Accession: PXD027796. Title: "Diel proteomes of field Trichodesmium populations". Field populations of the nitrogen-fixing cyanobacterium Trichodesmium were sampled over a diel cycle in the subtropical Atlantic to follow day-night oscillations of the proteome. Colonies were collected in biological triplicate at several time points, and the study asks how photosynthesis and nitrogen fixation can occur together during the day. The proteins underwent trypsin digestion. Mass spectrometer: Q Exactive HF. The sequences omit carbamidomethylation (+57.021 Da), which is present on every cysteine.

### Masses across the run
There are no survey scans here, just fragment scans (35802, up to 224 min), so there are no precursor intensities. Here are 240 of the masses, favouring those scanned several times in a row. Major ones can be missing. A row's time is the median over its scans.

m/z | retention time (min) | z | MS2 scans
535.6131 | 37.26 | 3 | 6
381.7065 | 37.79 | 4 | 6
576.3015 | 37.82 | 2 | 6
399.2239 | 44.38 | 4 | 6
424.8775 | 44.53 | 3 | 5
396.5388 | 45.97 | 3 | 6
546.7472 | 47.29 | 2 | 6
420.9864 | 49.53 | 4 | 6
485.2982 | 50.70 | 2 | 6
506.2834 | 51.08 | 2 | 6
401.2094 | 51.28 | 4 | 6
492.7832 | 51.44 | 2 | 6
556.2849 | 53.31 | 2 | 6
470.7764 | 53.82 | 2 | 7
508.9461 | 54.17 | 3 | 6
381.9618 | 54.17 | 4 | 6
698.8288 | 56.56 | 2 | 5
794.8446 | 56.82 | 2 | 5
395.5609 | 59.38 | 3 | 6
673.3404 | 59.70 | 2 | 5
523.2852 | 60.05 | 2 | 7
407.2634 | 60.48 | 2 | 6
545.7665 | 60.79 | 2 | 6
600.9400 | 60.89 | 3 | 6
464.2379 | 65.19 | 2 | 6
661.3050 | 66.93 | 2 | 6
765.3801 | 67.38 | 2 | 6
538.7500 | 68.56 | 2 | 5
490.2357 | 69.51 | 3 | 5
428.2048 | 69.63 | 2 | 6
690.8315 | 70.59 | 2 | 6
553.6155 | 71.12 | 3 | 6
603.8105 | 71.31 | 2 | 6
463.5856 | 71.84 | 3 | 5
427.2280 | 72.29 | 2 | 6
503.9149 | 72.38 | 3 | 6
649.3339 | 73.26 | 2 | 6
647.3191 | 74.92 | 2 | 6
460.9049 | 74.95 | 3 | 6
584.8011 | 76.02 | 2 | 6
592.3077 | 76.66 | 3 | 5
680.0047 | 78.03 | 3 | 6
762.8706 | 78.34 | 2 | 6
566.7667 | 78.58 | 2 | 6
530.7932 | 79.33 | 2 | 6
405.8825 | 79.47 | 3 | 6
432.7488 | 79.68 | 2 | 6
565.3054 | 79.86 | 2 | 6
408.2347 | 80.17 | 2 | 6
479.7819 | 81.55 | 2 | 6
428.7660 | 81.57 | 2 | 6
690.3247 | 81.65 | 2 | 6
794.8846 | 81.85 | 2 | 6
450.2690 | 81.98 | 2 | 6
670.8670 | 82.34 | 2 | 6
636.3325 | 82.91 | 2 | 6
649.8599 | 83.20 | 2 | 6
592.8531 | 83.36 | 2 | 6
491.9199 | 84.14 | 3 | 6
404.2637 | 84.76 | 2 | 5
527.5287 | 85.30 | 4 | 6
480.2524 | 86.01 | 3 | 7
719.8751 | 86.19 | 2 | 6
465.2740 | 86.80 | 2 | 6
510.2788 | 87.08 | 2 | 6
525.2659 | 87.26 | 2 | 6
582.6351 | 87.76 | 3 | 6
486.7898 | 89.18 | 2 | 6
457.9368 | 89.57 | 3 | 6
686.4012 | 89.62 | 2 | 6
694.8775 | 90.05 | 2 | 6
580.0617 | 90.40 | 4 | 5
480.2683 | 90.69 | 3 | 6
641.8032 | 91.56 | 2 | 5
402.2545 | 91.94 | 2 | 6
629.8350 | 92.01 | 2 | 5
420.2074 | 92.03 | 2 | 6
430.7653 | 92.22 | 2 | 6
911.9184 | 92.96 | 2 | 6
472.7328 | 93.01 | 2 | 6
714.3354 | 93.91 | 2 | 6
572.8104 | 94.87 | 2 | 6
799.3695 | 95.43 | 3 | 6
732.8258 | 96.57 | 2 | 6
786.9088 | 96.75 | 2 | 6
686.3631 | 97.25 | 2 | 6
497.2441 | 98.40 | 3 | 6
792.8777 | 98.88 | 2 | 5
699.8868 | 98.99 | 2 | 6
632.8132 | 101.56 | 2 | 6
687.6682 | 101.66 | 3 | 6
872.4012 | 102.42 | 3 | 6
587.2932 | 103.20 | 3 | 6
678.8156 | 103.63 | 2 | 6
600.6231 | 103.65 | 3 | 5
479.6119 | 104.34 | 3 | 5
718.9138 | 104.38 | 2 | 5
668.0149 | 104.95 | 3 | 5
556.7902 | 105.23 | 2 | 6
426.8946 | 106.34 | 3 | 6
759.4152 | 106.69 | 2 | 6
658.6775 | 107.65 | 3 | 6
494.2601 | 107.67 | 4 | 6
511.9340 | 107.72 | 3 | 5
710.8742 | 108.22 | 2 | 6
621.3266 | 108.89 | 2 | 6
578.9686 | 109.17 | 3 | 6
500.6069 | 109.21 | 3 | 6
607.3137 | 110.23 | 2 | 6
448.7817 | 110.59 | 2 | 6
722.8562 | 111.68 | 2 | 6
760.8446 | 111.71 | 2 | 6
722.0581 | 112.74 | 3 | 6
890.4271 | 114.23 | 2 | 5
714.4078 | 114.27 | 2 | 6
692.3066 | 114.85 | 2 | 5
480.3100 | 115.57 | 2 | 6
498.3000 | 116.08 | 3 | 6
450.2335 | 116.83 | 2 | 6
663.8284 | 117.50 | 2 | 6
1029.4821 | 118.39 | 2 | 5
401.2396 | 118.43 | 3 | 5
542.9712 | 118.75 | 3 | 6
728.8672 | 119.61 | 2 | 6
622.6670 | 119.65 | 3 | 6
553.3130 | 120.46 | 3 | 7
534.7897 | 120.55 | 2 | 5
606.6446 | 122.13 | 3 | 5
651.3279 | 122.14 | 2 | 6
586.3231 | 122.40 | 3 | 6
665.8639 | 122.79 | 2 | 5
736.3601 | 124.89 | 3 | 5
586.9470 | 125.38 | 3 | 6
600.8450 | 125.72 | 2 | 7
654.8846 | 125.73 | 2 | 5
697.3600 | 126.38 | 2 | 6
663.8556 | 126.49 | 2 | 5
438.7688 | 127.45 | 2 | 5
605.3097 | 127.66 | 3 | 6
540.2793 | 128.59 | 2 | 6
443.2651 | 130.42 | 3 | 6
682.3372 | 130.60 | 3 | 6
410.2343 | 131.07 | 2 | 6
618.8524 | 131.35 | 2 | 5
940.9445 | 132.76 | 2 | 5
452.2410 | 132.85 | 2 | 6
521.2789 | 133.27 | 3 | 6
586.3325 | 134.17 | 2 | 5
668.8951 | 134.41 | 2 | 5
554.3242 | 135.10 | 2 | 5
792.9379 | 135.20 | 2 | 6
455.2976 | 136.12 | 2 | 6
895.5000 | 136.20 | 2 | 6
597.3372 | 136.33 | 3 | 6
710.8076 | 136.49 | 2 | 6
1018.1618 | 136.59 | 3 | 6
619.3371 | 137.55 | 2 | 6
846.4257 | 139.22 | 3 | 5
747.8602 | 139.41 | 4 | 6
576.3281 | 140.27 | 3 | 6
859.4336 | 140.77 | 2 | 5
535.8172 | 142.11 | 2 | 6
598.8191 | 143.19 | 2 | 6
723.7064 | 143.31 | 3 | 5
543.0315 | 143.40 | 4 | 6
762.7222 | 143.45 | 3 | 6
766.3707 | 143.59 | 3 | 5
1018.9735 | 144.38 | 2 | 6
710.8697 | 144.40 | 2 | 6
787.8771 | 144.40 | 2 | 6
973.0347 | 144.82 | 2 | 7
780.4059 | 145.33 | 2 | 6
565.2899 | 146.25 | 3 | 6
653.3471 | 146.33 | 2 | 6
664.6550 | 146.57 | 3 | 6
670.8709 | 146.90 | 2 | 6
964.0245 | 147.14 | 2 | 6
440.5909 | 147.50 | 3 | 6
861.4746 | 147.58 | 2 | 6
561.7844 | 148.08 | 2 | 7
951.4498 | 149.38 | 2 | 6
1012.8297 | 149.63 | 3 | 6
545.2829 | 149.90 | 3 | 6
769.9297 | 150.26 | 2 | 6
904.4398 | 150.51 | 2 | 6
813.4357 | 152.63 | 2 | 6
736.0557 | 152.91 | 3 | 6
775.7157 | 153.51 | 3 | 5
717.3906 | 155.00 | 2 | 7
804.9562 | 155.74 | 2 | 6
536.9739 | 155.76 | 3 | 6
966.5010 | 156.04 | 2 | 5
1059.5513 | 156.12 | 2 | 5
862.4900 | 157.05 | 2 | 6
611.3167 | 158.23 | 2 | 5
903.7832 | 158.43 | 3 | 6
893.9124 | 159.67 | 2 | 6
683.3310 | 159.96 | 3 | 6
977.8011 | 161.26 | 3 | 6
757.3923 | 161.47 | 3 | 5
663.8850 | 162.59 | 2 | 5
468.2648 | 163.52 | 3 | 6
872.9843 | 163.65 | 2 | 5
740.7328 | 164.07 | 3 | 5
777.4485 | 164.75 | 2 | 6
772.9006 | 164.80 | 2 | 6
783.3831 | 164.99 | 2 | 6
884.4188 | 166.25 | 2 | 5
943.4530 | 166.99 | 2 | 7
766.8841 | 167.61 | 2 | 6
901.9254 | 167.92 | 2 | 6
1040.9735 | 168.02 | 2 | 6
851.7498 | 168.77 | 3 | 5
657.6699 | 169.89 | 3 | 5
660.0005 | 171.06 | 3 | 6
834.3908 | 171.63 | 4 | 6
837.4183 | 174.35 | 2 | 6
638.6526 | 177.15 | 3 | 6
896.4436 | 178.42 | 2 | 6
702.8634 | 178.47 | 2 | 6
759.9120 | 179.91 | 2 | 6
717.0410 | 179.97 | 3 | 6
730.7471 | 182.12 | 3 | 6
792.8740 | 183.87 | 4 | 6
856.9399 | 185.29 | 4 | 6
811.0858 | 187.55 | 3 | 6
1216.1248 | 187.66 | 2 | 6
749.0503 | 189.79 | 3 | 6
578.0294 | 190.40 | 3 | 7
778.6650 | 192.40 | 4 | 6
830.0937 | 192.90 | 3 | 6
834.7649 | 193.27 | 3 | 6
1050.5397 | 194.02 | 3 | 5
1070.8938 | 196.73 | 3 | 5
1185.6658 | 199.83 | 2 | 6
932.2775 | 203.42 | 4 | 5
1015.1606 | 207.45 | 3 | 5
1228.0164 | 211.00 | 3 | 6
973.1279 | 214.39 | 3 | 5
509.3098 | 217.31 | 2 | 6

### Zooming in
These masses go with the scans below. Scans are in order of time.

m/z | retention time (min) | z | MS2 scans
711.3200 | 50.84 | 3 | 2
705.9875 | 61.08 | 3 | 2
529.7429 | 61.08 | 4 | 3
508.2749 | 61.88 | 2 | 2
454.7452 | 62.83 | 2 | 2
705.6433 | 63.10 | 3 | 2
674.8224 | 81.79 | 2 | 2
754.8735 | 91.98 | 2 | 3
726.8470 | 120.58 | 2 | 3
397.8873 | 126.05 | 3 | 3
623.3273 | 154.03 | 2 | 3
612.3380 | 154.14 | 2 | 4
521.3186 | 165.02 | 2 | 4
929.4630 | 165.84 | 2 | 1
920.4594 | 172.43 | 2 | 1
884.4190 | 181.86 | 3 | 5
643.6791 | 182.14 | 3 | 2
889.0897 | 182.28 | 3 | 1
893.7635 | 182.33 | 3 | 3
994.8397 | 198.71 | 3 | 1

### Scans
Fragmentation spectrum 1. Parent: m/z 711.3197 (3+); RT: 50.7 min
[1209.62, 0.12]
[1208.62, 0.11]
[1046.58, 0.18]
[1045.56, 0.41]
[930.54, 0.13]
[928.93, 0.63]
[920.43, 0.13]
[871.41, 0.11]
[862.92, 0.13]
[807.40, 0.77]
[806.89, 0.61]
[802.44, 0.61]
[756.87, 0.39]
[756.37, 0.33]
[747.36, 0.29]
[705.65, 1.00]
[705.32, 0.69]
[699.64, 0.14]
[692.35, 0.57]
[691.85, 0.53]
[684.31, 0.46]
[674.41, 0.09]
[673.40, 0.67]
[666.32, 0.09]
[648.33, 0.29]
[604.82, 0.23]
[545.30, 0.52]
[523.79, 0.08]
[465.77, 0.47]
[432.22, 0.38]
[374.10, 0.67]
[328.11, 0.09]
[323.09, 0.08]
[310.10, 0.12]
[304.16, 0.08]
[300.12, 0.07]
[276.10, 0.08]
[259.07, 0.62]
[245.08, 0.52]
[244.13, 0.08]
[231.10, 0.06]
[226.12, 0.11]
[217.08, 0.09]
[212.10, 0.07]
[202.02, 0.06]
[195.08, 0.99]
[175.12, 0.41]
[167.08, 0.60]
Possible identities:
- QM(+15.99)EETDSSYDKEKLQER (prob. 99%)
Peak annotations:
p-NH3^3	705.65
p-H2O^3	705.32
y5	673.40
y15^2	928.93
b2-NH3	259.07
y6	802.44
y11^2 isotope	692.35
y11^2	691.85
y4	545.30
y7^2	465.77
y1	175.12
y8	1045.56
y3	432.22
y10^2	648.33
y9^2	604.82
y15-NH3^2	920.43
y7	930.54
y9 isotope	1209.62
y9	1208.62
TD internal	217.08
b2	276.10
y2	304.16
DK internal	244.13
b2-CH4SO	212.10
ET internal	231.10

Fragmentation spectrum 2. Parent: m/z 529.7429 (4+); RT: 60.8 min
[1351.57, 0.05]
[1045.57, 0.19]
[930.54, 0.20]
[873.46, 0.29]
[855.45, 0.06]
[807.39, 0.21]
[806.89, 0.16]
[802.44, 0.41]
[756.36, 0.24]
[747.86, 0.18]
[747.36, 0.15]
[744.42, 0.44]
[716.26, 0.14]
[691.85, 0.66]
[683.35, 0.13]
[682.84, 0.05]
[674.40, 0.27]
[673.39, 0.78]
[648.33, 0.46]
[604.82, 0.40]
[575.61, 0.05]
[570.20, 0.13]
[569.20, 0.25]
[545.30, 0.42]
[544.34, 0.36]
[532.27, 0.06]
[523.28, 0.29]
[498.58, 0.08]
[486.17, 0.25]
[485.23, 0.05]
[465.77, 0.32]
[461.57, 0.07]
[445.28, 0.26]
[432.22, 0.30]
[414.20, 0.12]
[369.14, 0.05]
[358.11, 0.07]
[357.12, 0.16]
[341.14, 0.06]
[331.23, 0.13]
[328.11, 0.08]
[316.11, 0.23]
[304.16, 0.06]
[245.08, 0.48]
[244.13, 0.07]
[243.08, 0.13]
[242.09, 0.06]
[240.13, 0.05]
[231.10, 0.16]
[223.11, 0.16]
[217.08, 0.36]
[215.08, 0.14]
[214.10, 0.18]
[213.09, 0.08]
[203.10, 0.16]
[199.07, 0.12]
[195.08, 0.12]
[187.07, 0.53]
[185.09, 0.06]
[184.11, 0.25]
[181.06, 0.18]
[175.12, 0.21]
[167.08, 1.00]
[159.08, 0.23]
Against scan 1, the neutral mass is about 15.99 Da lighter. Recurring here: that scan's y5, y6, y7, y7^2, y8, y9^2, y10^2 and y11^2.
Possible identities:
- QMEETDSSYDKEKLQER (prob. 99%)
Peak annotations:
y5	673.39
y11^2	691.85
y10^2	648.33
y4	545.30
y6	802.44
y9^2	604.82
y7^2	465.77
y3	432.22
y8^2	523.28
y1	175.12
y7	930.54
y8	1045.57
b6-H2O	716.26
b2-NH3	243.08
y3-H2O	414.20
y11^3	461.57
b2-H2O	242.09
y2	304.16
y11-H2O^2	682.84

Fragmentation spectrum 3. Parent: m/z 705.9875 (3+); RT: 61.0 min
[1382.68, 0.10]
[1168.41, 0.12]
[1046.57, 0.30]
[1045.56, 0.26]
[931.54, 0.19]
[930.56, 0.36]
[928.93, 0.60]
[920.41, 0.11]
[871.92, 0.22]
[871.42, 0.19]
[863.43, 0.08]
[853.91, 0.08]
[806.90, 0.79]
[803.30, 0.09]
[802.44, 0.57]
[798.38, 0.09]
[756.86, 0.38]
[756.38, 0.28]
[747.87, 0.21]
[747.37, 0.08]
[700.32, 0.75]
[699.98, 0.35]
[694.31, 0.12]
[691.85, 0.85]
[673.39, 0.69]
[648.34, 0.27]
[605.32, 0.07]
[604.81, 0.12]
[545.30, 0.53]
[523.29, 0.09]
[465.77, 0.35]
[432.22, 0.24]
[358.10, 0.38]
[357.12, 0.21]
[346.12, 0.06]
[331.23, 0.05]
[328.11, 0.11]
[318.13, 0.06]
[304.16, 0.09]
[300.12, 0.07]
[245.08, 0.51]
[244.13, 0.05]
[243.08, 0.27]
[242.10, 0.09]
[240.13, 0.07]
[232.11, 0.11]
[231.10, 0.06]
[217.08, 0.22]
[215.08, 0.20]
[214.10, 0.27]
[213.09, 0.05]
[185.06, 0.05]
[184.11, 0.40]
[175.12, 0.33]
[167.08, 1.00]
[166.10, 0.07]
Same neutral mass as scan 2, in a different charge state and at about the same time. Shared peaks include scan 2's y5, y6, y7^2, y8, y8^2, y9^2, y10^2 and y11^2.
Possible identities:
- QMEETDSSYDKEKLQER (prob. 99%)
Peak annotations:
y11^2	691.85
p-NH3^3	700.32
y5	673.39
y15^2	928.93
y6	802.44
y4	545.30
y7^2	465.77
p-H2O^3	699.98
y1	175.12
y8 isotope	1046.57
b2-NH3	243.08
y10^2	648.34
y8	1045.56
y3	432.22
TD internal	217.08
b10-H2O	1168.41
y9^2	604.81
y15-NH3^2	920.41
ETD-H2O internal	328.11
a2	232.11
y11	1382.68
y2	304.16
b7-H2O	803.30
y8^2	523.29
b2-H2O	242.10
ETD internal	346.12
ET internal	231.10
DK internal	244.13
ET-H2O internal	213.09

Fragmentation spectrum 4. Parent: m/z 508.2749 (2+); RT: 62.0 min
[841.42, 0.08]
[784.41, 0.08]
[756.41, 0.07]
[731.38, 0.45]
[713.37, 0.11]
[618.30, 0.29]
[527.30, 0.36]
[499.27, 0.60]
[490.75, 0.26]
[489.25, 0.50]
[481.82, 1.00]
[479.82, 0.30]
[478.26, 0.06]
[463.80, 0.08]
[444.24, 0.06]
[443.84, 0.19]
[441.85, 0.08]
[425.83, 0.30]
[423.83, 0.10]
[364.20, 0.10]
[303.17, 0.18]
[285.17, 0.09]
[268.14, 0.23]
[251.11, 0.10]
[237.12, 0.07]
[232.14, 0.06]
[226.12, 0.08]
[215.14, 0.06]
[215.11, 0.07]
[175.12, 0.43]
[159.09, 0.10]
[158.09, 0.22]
Possible identities:
- QRIEWAGR (prob. 99%)
Peak annotations:
p-H2O^2	499.27
y4	489.25
y6	731.38
y1	175.12
b4	527.30
y5	618.30
b2-NH3	268.14
y1-NH3	158.09
y3	303.17
b5	713.37
immonium W	159.09
b2	285.17
b7	841.42
b6	784.41
a6	756.41
y2-NH3	215.11
y7^2	444.24
y2	232.14

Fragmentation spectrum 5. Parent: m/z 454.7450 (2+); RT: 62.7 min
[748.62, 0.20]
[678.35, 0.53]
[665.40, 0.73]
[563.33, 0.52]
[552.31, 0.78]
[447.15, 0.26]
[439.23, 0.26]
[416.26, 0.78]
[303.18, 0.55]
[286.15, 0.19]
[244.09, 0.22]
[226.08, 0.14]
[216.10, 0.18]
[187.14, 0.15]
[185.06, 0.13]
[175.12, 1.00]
Possible identities:
- NEIIYTR (prob. 95%)
Peak annotations:
y1	175.12
y4	552.31
y5	665.40
y3	439.23
b2	244.09
a2	216.10
b2-H2O	226.08

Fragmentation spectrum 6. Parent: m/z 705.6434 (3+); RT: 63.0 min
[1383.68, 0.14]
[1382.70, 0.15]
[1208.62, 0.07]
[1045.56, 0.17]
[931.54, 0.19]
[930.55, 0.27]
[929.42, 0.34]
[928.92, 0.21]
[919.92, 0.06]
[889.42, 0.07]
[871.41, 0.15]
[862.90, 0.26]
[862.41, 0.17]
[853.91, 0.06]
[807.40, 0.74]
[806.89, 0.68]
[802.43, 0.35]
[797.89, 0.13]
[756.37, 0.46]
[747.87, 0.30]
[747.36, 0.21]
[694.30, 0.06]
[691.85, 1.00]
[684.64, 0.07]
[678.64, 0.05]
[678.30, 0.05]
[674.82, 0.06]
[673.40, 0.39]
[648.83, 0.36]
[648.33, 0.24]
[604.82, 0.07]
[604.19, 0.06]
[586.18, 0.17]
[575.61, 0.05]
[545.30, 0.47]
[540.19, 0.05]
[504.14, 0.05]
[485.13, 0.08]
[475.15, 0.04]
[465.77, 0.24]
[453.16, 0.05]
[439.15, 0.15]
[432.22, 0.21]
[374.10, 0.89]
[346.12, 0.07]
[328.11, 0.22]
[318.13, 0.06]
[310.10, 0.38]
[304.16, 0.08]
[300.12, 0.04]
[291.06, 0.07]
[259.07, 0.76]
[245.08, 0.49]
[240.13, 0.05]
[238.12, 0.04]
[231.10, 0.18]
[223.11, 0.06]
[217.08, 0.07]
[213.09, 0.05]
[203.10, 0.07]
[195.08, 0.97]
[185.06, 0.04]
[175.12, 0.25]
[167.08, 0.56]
Against scan 1, the neutral mass is about 17.03 Da lighter. Recurring here: scan 1's y6, y7^2, y8, y9, y9^2, y10^2, y11^2 and y15^2. Shifted by that mass: that scan's b2 to 259.07.
Possible identities:
- (-17.03)-QM(+15.99)EETDSSYDKEKLQER (prob. 99%)
Peak annotations:
y11^2	691.85
b2-CH4SO	195.08
b2	259.07
y4	545.30
y5	673.40
y10^2 isotope	648.83
y6	802.43
y15^2 isotope	929.42
y1	175.12
y7^2	465.77
y10^2	648.33
ETD-H2O internal	328.11
y15^2	928.92
y3	432.22
y8	1045.56
y11	1382.70
y2	304.16
ETD internal	346.12
y9	1208.62
y9^2	604.82
y15-H2O^2	919.92
b4-CH4SO	453.16

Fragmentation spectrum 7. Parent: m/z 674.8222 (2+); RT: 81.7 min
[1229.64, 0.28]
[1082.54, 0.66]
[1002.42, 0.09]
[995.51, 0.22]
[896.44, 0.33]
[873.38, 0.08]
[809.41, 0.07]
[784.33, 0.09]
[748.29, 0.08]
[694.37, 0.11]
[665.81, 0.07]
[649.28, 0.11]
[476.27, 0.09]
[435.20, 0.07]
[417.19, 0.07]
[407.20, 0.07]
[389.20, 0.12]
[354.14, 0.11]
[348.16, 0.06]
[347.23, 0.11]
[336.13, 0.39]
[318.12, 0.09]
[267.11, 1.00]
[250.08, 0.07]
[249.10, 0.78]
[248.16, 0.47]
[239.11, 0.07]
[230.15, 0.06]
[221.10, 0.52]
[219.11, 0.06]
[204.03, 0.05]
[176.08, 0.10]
Possible identities:
- EHSVSDFAEVTK (prob. 99%)
Peak annotations:
b2	267.11
b2-H2O	249.10
y10	1082.54
y2	248.16
b3-H2O	336.13
y8	896.44
y9	995.51
y6	694.37
b3	354.14
y3	347.23
b7-H2O	784.33
y4	476.27
b9	1002.42
b8	873.38
y7	809.41
p-H2O^2	665.81
a2	239.11
b4-H2O	435.20
y2-H2O	230.15
FAE internal	348.16
FA internal	219.11

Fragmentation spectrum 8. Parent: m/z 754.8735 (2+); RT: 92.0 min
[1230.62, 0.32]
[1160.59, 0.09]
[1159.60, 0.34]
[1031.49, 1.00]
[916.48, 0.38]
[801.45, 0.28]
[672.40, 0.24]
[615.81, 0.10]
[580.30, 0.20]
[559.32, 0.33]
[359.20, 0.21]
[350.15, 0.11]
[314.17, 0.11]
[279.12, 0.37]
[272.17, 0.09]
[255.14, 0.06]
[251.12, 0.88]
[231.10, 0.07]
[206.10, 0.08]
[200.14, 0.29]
Possible identities:
- MFAKDN(+0.98)EITVSPR (prob. 99%)
Peak annotations:
y9	1031.49
a2	251.12
y8	916.48
b2	279.12
y10	1159.60
y5	559.32
y11	1230.62
AK internal	200.14
y7	801.45
y6	672.40
y3	359.20
y10^2	580.30
b3	350.15
y11^2	615.81
y2	272.17
y2-NH3	255.14

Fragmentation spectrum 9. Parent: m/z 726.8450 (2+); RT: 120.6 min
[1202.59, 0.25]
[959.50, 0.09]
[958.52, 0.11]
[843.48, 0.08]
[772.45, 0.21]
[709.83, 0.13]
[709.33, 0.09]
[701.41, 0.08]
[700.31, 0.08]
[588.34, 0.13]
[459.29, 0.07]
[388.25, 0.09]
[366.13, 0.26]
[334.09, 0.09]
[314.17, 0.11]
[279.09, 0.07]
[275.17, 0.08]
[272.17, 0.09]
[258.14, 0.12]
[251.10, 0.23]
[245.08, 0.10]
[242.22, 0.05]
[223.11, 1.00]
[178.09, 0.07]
Possible identities:
- SYDEDAAIEALQK (prob. 99%)
Peak annotations:
a2	223.11
b3	366.13
y11	1202.59
b2	251.10
y7	772.45
y5	588.34
y2-NH3	258.14
y9	958.52
AIE internal	314.17
DE internal	245.08
y3	388.25
y6	701.41
y2	275.17
y4	459.29
YD internal	279.09

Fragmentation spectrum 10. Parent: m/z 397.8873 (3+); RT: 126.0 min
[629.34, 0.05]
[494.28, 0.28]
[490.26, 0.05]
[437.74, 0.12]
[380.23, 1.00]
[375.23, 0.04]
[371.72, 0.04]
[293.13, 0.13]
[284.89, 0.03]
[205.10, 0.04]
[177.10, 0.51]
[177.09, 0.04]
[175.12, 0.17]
Possible identities:
- GFLDIRDTVR (prob. 99%)
Peak annotations:
y6^2	380.23
a2	177.10
y8^2	494.28
y1	175.12
y7^2	437.74
y5-NH3	629.34
y4	490.26
b2	205.10
y3	375.23
y6-NH3^2	371.72

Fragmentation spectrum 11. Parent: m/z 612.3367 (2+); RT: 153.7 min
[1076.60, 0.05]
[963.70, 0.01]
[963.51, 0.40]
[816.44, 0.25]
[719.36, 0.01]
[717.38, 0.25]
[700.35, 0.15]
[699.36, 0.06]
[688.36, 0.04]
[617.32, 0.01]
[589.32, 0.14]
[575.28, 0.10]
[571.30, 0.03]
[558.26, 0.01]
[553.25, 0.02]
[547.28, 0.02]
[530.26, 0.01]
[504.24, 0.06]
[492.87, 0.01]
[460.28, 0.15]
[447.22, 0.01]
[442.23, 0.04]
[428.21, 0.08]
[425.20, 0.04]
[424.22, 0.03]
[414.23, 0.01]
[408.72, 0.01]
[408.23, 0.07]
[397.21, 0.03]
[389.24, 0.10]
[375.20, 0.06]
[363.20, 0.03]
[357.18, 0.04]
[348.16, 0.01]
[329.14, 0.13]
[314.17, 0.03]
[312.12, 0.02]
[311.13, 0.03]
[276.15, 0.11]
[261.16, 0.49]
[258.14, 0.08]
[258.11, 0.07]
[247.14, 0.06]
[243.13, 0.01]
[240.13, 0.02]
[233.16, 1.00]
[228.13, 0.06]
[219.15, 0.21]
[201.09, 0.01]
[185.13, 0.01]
Possible identities:
- FLFVQEAIEK (prob. 99%)
Peak annotations:
a2	233.16
b2	261.16
y8	963.51
y7	816.44
y6	717.38
FV-CO internal	219.15
y4	460.28
y6-NH3	700.35
y5	589.32
QEA internal	329.14
y2	276.15
y3	389.24
VQEA internal	428.21
y2-H2O	258.14
b3	408.23
QE internal	258.11
FVQE internal	504.24
y6-H2O	699.36
FV internal	247.14
VQ internal	228.13
FVQ internal	375.20
y9	1076.60
QEAI internal	442.23
VQE internal	357.18
QEA-H2O internal	311.13
EAI internal	314.17
EA internal	201.09
IE internal	243.13
AI internal	185.13
y7^2	408.72

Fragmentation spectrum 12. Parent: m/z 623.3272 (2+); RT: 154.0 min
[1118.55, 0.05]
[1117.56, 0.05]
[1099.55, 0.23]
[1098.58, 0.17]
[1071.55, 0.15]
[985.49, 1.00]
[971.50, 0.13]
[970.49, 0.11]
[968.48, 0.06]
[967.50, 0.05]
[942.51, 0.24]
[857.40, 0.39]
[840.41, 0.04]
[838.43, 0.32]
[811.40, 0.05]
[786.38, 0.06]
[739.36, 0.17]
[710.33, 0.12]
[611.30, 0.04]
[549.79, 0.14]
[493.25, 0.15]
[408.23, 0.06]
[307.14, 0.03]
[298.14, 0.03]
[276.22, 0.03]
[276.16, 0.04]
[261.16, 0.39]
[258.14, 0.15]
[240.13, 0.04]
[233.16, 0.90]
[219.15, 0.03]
Against scan 11, the neutral mass is about 21.98 Da heavier. Shared peaks include that scan's b2, b3 and y2. Shifted by that mass: scan 11's y5 to 611.30, y6 to 739.36, y7 to 838.43, y8 to 985.49, y9 to 1098.58.
Possible identities:
- FLFVQEAIEK, carrying a sodium ion in place of a proton (+21.982 Da) at an undetermined site (prob. 90%)
Peak annotations:
y8	985.49
a2	233.16
b2	261.16
y7	838.43
a8	942.51
b9	1099.55
y6	739.36
y9	1098.58
y2-H2O	258.14
y8^2	493.25
a9	1071.55
y9^2	549.79
b8 isotope	971.50
b8	970.49
b3	408.23
b6	786.38
y2	276.16
y5	611.30

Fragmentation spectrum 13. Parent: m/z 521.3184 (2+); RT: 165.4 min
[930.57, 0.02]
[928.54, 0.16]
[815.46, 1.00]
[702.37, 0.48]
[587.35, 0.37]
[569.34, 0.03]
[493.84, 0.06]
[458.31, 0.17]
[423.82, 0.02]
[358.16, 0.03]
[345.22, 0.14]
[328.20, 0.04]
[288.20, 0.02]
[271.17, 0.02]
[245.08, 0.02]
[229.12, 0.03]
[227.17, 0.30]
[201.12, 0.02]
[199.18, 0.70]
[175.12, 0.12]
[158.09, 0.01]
Possible identities:
- LLLDEIGLR (prob. 99%)
Peak annotations:
y7	815.46
a2	199.18
y6	702.37
y5	587.35
b2	227.17
y4	458.31
y8	928.54
y3	345.22
y1	175.12
y3-NH3	328.20
LDE internal	358.16
LD internal	229.12
y5-H2O	569.34
DE internal	245.08
y2-NH3	271.17
LD-CO internal	201.12
y2	288.20
y1-NH3	158.09

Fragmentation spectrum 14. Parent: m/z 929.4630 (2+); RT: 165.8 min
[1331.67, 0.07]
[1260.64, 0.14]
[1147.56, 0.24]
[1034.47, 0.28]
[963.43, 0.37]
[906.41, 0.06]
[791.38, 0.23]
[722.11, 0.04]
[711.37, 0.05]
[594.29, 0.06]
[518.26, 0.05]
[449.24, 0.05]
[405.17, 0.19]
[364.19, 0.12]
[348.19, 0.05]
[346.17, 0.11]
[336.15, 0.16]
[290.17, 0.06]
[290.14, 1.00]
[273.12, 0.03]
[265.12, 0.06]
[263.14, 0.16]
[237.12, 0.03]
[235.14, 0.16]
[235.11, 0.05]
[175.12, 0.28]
Possible identities:
- YVTYAILAGDSSVLDDR (prob. 99%)
Peak annotations:
y2	290.14
y9	963.43
y10	1034.47
y1	175.12
y11	1147.56
y7	791.38
y3	405.17
b2	263.14
TYA internal	336.15
a2	235.14
y12	1260.64
b3	364.19
b3-H2O	346.17
y13	1331.67
TY internal	265.12
y8	906.41
YAI internal	348.19
y4	518.26
b6	711.37
YA internal	235.11
TYAI internal	449.24
y2-NH3	273.12
TY-CO internal	237.12

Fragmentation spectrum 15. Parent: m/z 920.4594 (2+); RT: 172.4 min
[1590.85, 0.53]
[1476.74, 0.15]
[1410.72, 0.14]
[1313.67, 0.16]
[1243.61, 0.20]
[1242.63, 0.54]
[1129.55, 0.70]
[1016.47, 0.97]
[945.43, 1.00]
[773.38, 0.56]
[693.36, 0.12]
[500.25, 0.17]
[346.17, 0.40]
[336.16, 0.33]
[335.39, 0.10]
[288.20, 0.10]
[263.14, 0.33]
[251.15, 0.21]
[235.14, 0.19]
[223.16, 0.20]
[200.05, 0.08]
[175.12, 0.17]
Possible identities:
- YVTYAILAGDSSVLD(-18.01)DR (prob. 45%)
- YVTYAILAGDSSVLDD(-18.01)R (prob. 45%)
The peaks do not settle the modification site.
Peak annotations, taking the likeliest candidate:
y9	945.43
y10	1016.47
y11	1129.55
y7	773.38
y12	1242.63
b3-H2O	346.17
TYA internal	336.16
b2	263.14
a2	235.14
y1	175.12
y4	500.25
y13	1313.67
y14	1476.74
b6-H2O	693.36

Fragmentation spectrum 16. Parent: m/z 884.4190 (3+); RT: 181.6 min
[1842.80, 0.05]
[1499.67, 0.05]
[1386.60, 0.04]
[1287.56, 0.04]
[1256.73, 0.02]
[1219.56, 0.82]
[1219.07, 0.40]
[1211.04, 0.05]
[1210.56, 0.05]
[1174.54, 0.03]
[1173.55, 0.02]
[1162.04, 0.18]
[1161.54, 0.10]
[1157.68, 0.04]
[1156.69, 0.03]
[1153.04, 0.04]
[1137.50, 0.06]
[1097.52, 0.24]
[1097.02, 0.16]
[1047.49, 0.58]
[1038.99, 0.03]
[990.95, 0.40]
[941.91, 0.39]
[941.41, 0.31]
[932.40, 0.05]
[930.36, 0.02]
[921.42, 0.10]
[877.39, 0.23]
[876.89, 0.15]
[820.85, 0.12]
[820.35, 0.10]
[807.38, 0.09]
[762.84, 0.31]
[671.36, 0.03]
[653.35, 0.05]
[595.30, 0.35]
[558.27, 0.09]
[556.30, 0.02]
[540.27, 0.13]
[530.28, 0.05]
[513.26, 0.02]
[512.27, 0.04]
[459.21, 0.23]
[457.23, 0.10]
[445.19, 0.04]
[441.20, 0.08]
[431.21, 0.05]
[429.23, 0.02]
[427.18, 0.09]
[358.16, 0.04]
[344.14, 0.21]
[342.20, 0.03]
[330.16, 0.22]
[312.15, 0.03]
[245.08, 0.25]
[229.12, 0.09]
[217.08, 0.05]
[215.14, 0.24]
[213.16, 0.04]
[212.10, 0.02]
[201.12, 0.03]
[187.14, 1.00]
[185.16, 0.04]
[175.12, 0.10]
Possible identities:
- TIDEVLVEIDACRSENPDCFIR (prob. 99%)
Peak annotations:
a2	187.14
y20^2 isotope	1219.56
y17^2	1047.49
y16^2	990.95
y20^2	1219.07
y15^2 isotope	941.91
y4	595.30
y12^2	762.84
y15^2	941.41
DE internal	245.08
b2	215.14
y18^2 isotope	1097.52
b4	459.21
y14^2 isotope	877.39
b3	330.16
DEV internal	344.14
y19^2 isotope	1162.04
y18^2	1097.02
y14^2	876.89
b5-H2O	540.27
y13^2 isotope	820.85
y1	175.12
y19^2	1161.54
y13^2	820.35
IDEV internal	457.23
y7	921.42
b5	558.27
ID internal	229.12
y6	807.38
b4-H2O	441.20
y9	1137.50
b6-H2O	653.35
y15-H2O^2	932.40
a4	431.21
SE internal	217.08
a5	530.28
IDE internal	358.16
VL internal	213.16
VL-CO internal	185.16
b3-H2O	312.15
EVL internal	342.20
b6	671.36
ID-CO internal	201.12
NP internal	212.10

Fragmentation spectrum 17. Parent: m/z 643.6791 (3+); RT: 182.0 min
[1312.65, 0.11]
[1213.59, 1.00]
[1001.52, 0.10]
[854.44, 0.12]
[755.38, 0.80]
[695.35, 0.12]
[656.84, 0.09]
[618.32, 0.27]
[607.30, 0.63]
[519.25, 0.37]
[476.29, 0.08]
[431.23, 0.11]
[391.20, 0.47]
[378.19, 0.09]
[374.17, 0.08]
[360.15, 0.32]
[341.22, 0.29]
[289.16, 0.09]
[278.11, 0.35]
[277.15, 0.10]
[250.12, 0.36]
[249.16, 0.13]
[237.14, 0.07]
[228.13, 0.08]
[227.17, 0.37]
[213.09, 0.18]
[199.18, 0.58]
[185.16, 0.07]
Possible identities:
- LLNYIVPDFVHVTEGGR (prob. 99%)
Peak annotations:
y11	1213.59
y7	755.38
y11^2	607.30
a2	199.18
LNY internal	391.20
b2	227.17
y5	519.25
NY-CO internal	250.12
NY internal	278.11
PDF internal	360.15
b3	341.22
y6	618.32
PD internal	213.09
YI-CO internal	249.16
y8	854.44
PDFVHV internal	695.35
y12	1312.65
y9	1001.52
YI internal	277.15
y3	289.16
y12^2	656.84
y7^2	378.19
LN internal	228.13
VH internal	237.14

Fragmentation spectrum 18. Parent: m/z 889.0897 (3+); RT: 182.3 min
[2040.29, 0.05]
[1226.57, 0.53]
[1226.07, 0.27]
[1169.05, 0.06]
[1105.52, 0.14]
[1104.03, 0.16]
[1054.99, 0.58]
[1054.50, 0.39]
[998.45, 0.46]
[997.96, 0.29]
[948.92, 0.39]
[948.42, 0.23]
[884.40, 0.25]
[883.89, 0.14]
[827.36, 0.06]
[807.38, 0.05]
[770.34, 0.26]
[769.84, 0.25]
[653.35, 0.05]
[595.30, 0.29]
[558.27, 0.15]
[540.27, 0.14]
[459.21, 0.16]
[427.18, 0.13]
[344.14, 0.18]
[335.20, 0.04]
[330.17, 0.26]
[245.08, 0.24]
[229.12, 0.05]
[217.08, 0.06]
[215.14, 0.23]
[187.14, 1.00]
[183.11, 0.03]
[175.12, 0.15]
Possible identities:
- TIDEVLVEIDACR(+14.02)SENPDCFIR (prob. 40%)
- TIDEVLVEIDACRSE(+14.02)NPDCFIR (prob. 40%)
The peaks do not settle the modification site.
Peak annotations, taking the likeliest candidate:
a2	187.14
y17^2 isotope	1054.99
y20^2 isotope	1226.57
y16^2 isotope	998.45
y17^2	1054.50
y15^2 isotope	948.92
y16^2	997.96
y4	595.30
y20^2	1226.07
y12^2 isotope	770.34
b3	330.17
y14^2 isotope	884.40
y12^2	769.84
DE internal	245.08
y15^2	948.42
b2	215.14
DEV internal	344.14
b4	459.21
y18^2	1104.03
y1	175.12
b5	558.27
y14^2	883.89
b5-H2O	540.27
y13^2	827.36
SE internal	217.08
b6-H2O	653.35
y6	807.38
ID internal	229.12

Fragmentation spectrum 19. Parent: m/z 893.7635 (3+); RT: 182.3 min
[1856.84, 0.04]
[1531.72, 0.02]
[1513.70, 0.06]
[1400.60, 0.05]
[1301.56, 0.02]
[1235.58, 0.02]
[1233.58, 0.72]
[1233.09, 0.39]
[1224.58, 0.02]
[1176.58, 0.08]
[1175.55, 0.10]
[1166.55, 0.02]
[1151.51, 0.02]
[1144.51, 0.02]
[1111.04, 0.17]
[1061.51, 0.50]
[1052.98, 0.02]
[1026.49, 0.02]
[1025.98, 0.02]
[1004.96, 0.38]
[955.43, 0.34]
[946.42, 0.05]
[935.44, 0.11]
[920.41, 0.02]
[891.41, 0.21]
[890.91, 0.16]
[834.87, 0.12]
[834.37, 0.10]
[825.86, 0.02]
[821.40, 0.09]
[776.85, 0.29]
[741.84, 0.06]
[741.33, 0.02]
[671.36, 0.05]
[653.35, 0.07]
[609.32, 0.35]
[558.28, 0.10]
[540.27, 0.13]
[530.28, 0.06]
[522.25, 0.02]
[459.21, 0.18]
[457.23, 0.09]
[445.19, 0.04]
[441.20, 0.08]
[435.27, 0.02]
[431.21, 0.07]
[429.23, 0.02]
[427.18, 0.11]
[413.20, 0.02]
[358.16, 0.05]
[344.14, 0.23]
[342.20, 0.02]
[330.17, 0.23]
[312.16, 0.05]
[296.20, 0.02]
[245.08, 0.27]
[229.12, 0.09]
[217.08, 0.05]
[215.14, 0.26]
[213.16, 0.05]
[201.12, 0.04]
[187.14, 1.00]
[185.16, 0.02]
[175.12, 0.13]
Possible identities: unknown

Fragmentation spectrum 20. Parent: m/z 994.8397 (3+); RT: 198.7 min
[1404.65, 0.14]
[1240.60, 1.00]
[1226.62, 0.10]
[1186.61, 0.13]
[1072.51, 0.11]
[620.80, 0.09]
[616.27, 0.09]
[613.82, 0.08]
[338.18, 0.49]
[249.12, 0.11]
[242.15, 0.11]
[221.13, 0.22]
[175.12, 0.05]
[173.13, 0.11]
Possible identities:
- TFTFDKPIFGALLQYPATNGAIYDYR (prob. 60%)
Peak annotations:
y11	1240.60
y2	338.18
a2	221.13
b2	249.12
LQ internal	242.15
y9	1072.51
y4	616.27
y11^2	620.80
y1	175.12

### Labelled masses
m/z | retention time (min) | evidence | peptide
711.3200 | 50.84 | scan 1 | QM(+15.99)EETDSSYDKEKLQER
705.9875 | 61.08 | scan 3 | QMEETDSSYDKEKLQER
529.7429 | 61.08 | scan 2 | QMEETDSSYDKEKLQER
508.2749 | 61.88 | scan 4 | QRIEWAGR
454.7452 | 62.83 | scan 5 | NEIIYTR
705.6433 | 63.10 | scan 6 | (-17.03)-QM(+15.99)EETDSSYDKEKLQER
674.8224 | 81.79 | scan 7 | EHSVSDFAEVTK
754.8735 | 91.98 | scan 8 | MFAKDN(+0.98)EITVSPR
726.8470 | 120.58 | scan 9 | SYDEDAAIEALQK
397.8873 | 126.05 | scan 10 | GFLDIRDTVR
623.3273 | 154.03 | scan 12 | FLFVQEAIEK with a sodium ion in place of a proton (+21.982 Da) (unlocalised)
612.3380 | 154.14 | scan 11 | FLFVQEAIEK
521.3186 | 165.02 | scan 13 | LLLDEIGLR
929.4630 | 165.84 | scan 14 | YVTYAILAGDSSVLDDR
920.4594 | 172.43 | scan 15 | YVTYAILAGDSSVLD(-18.01)DR (site uncertain)
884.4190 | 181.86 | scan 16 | TIDEVLVEIDACRSENPDCFIR
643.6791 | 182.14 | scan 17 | LLNYIVPDFVHVTEGGR
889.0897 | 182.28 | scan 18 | TIDEVLVEIDACR(+14.02)SENPDCFIR (only a guess)
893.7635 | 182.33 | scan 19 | unknown
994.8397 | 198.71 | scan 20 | TFTFDKPIFGALLQYPATNGAIYDYR (uncertain)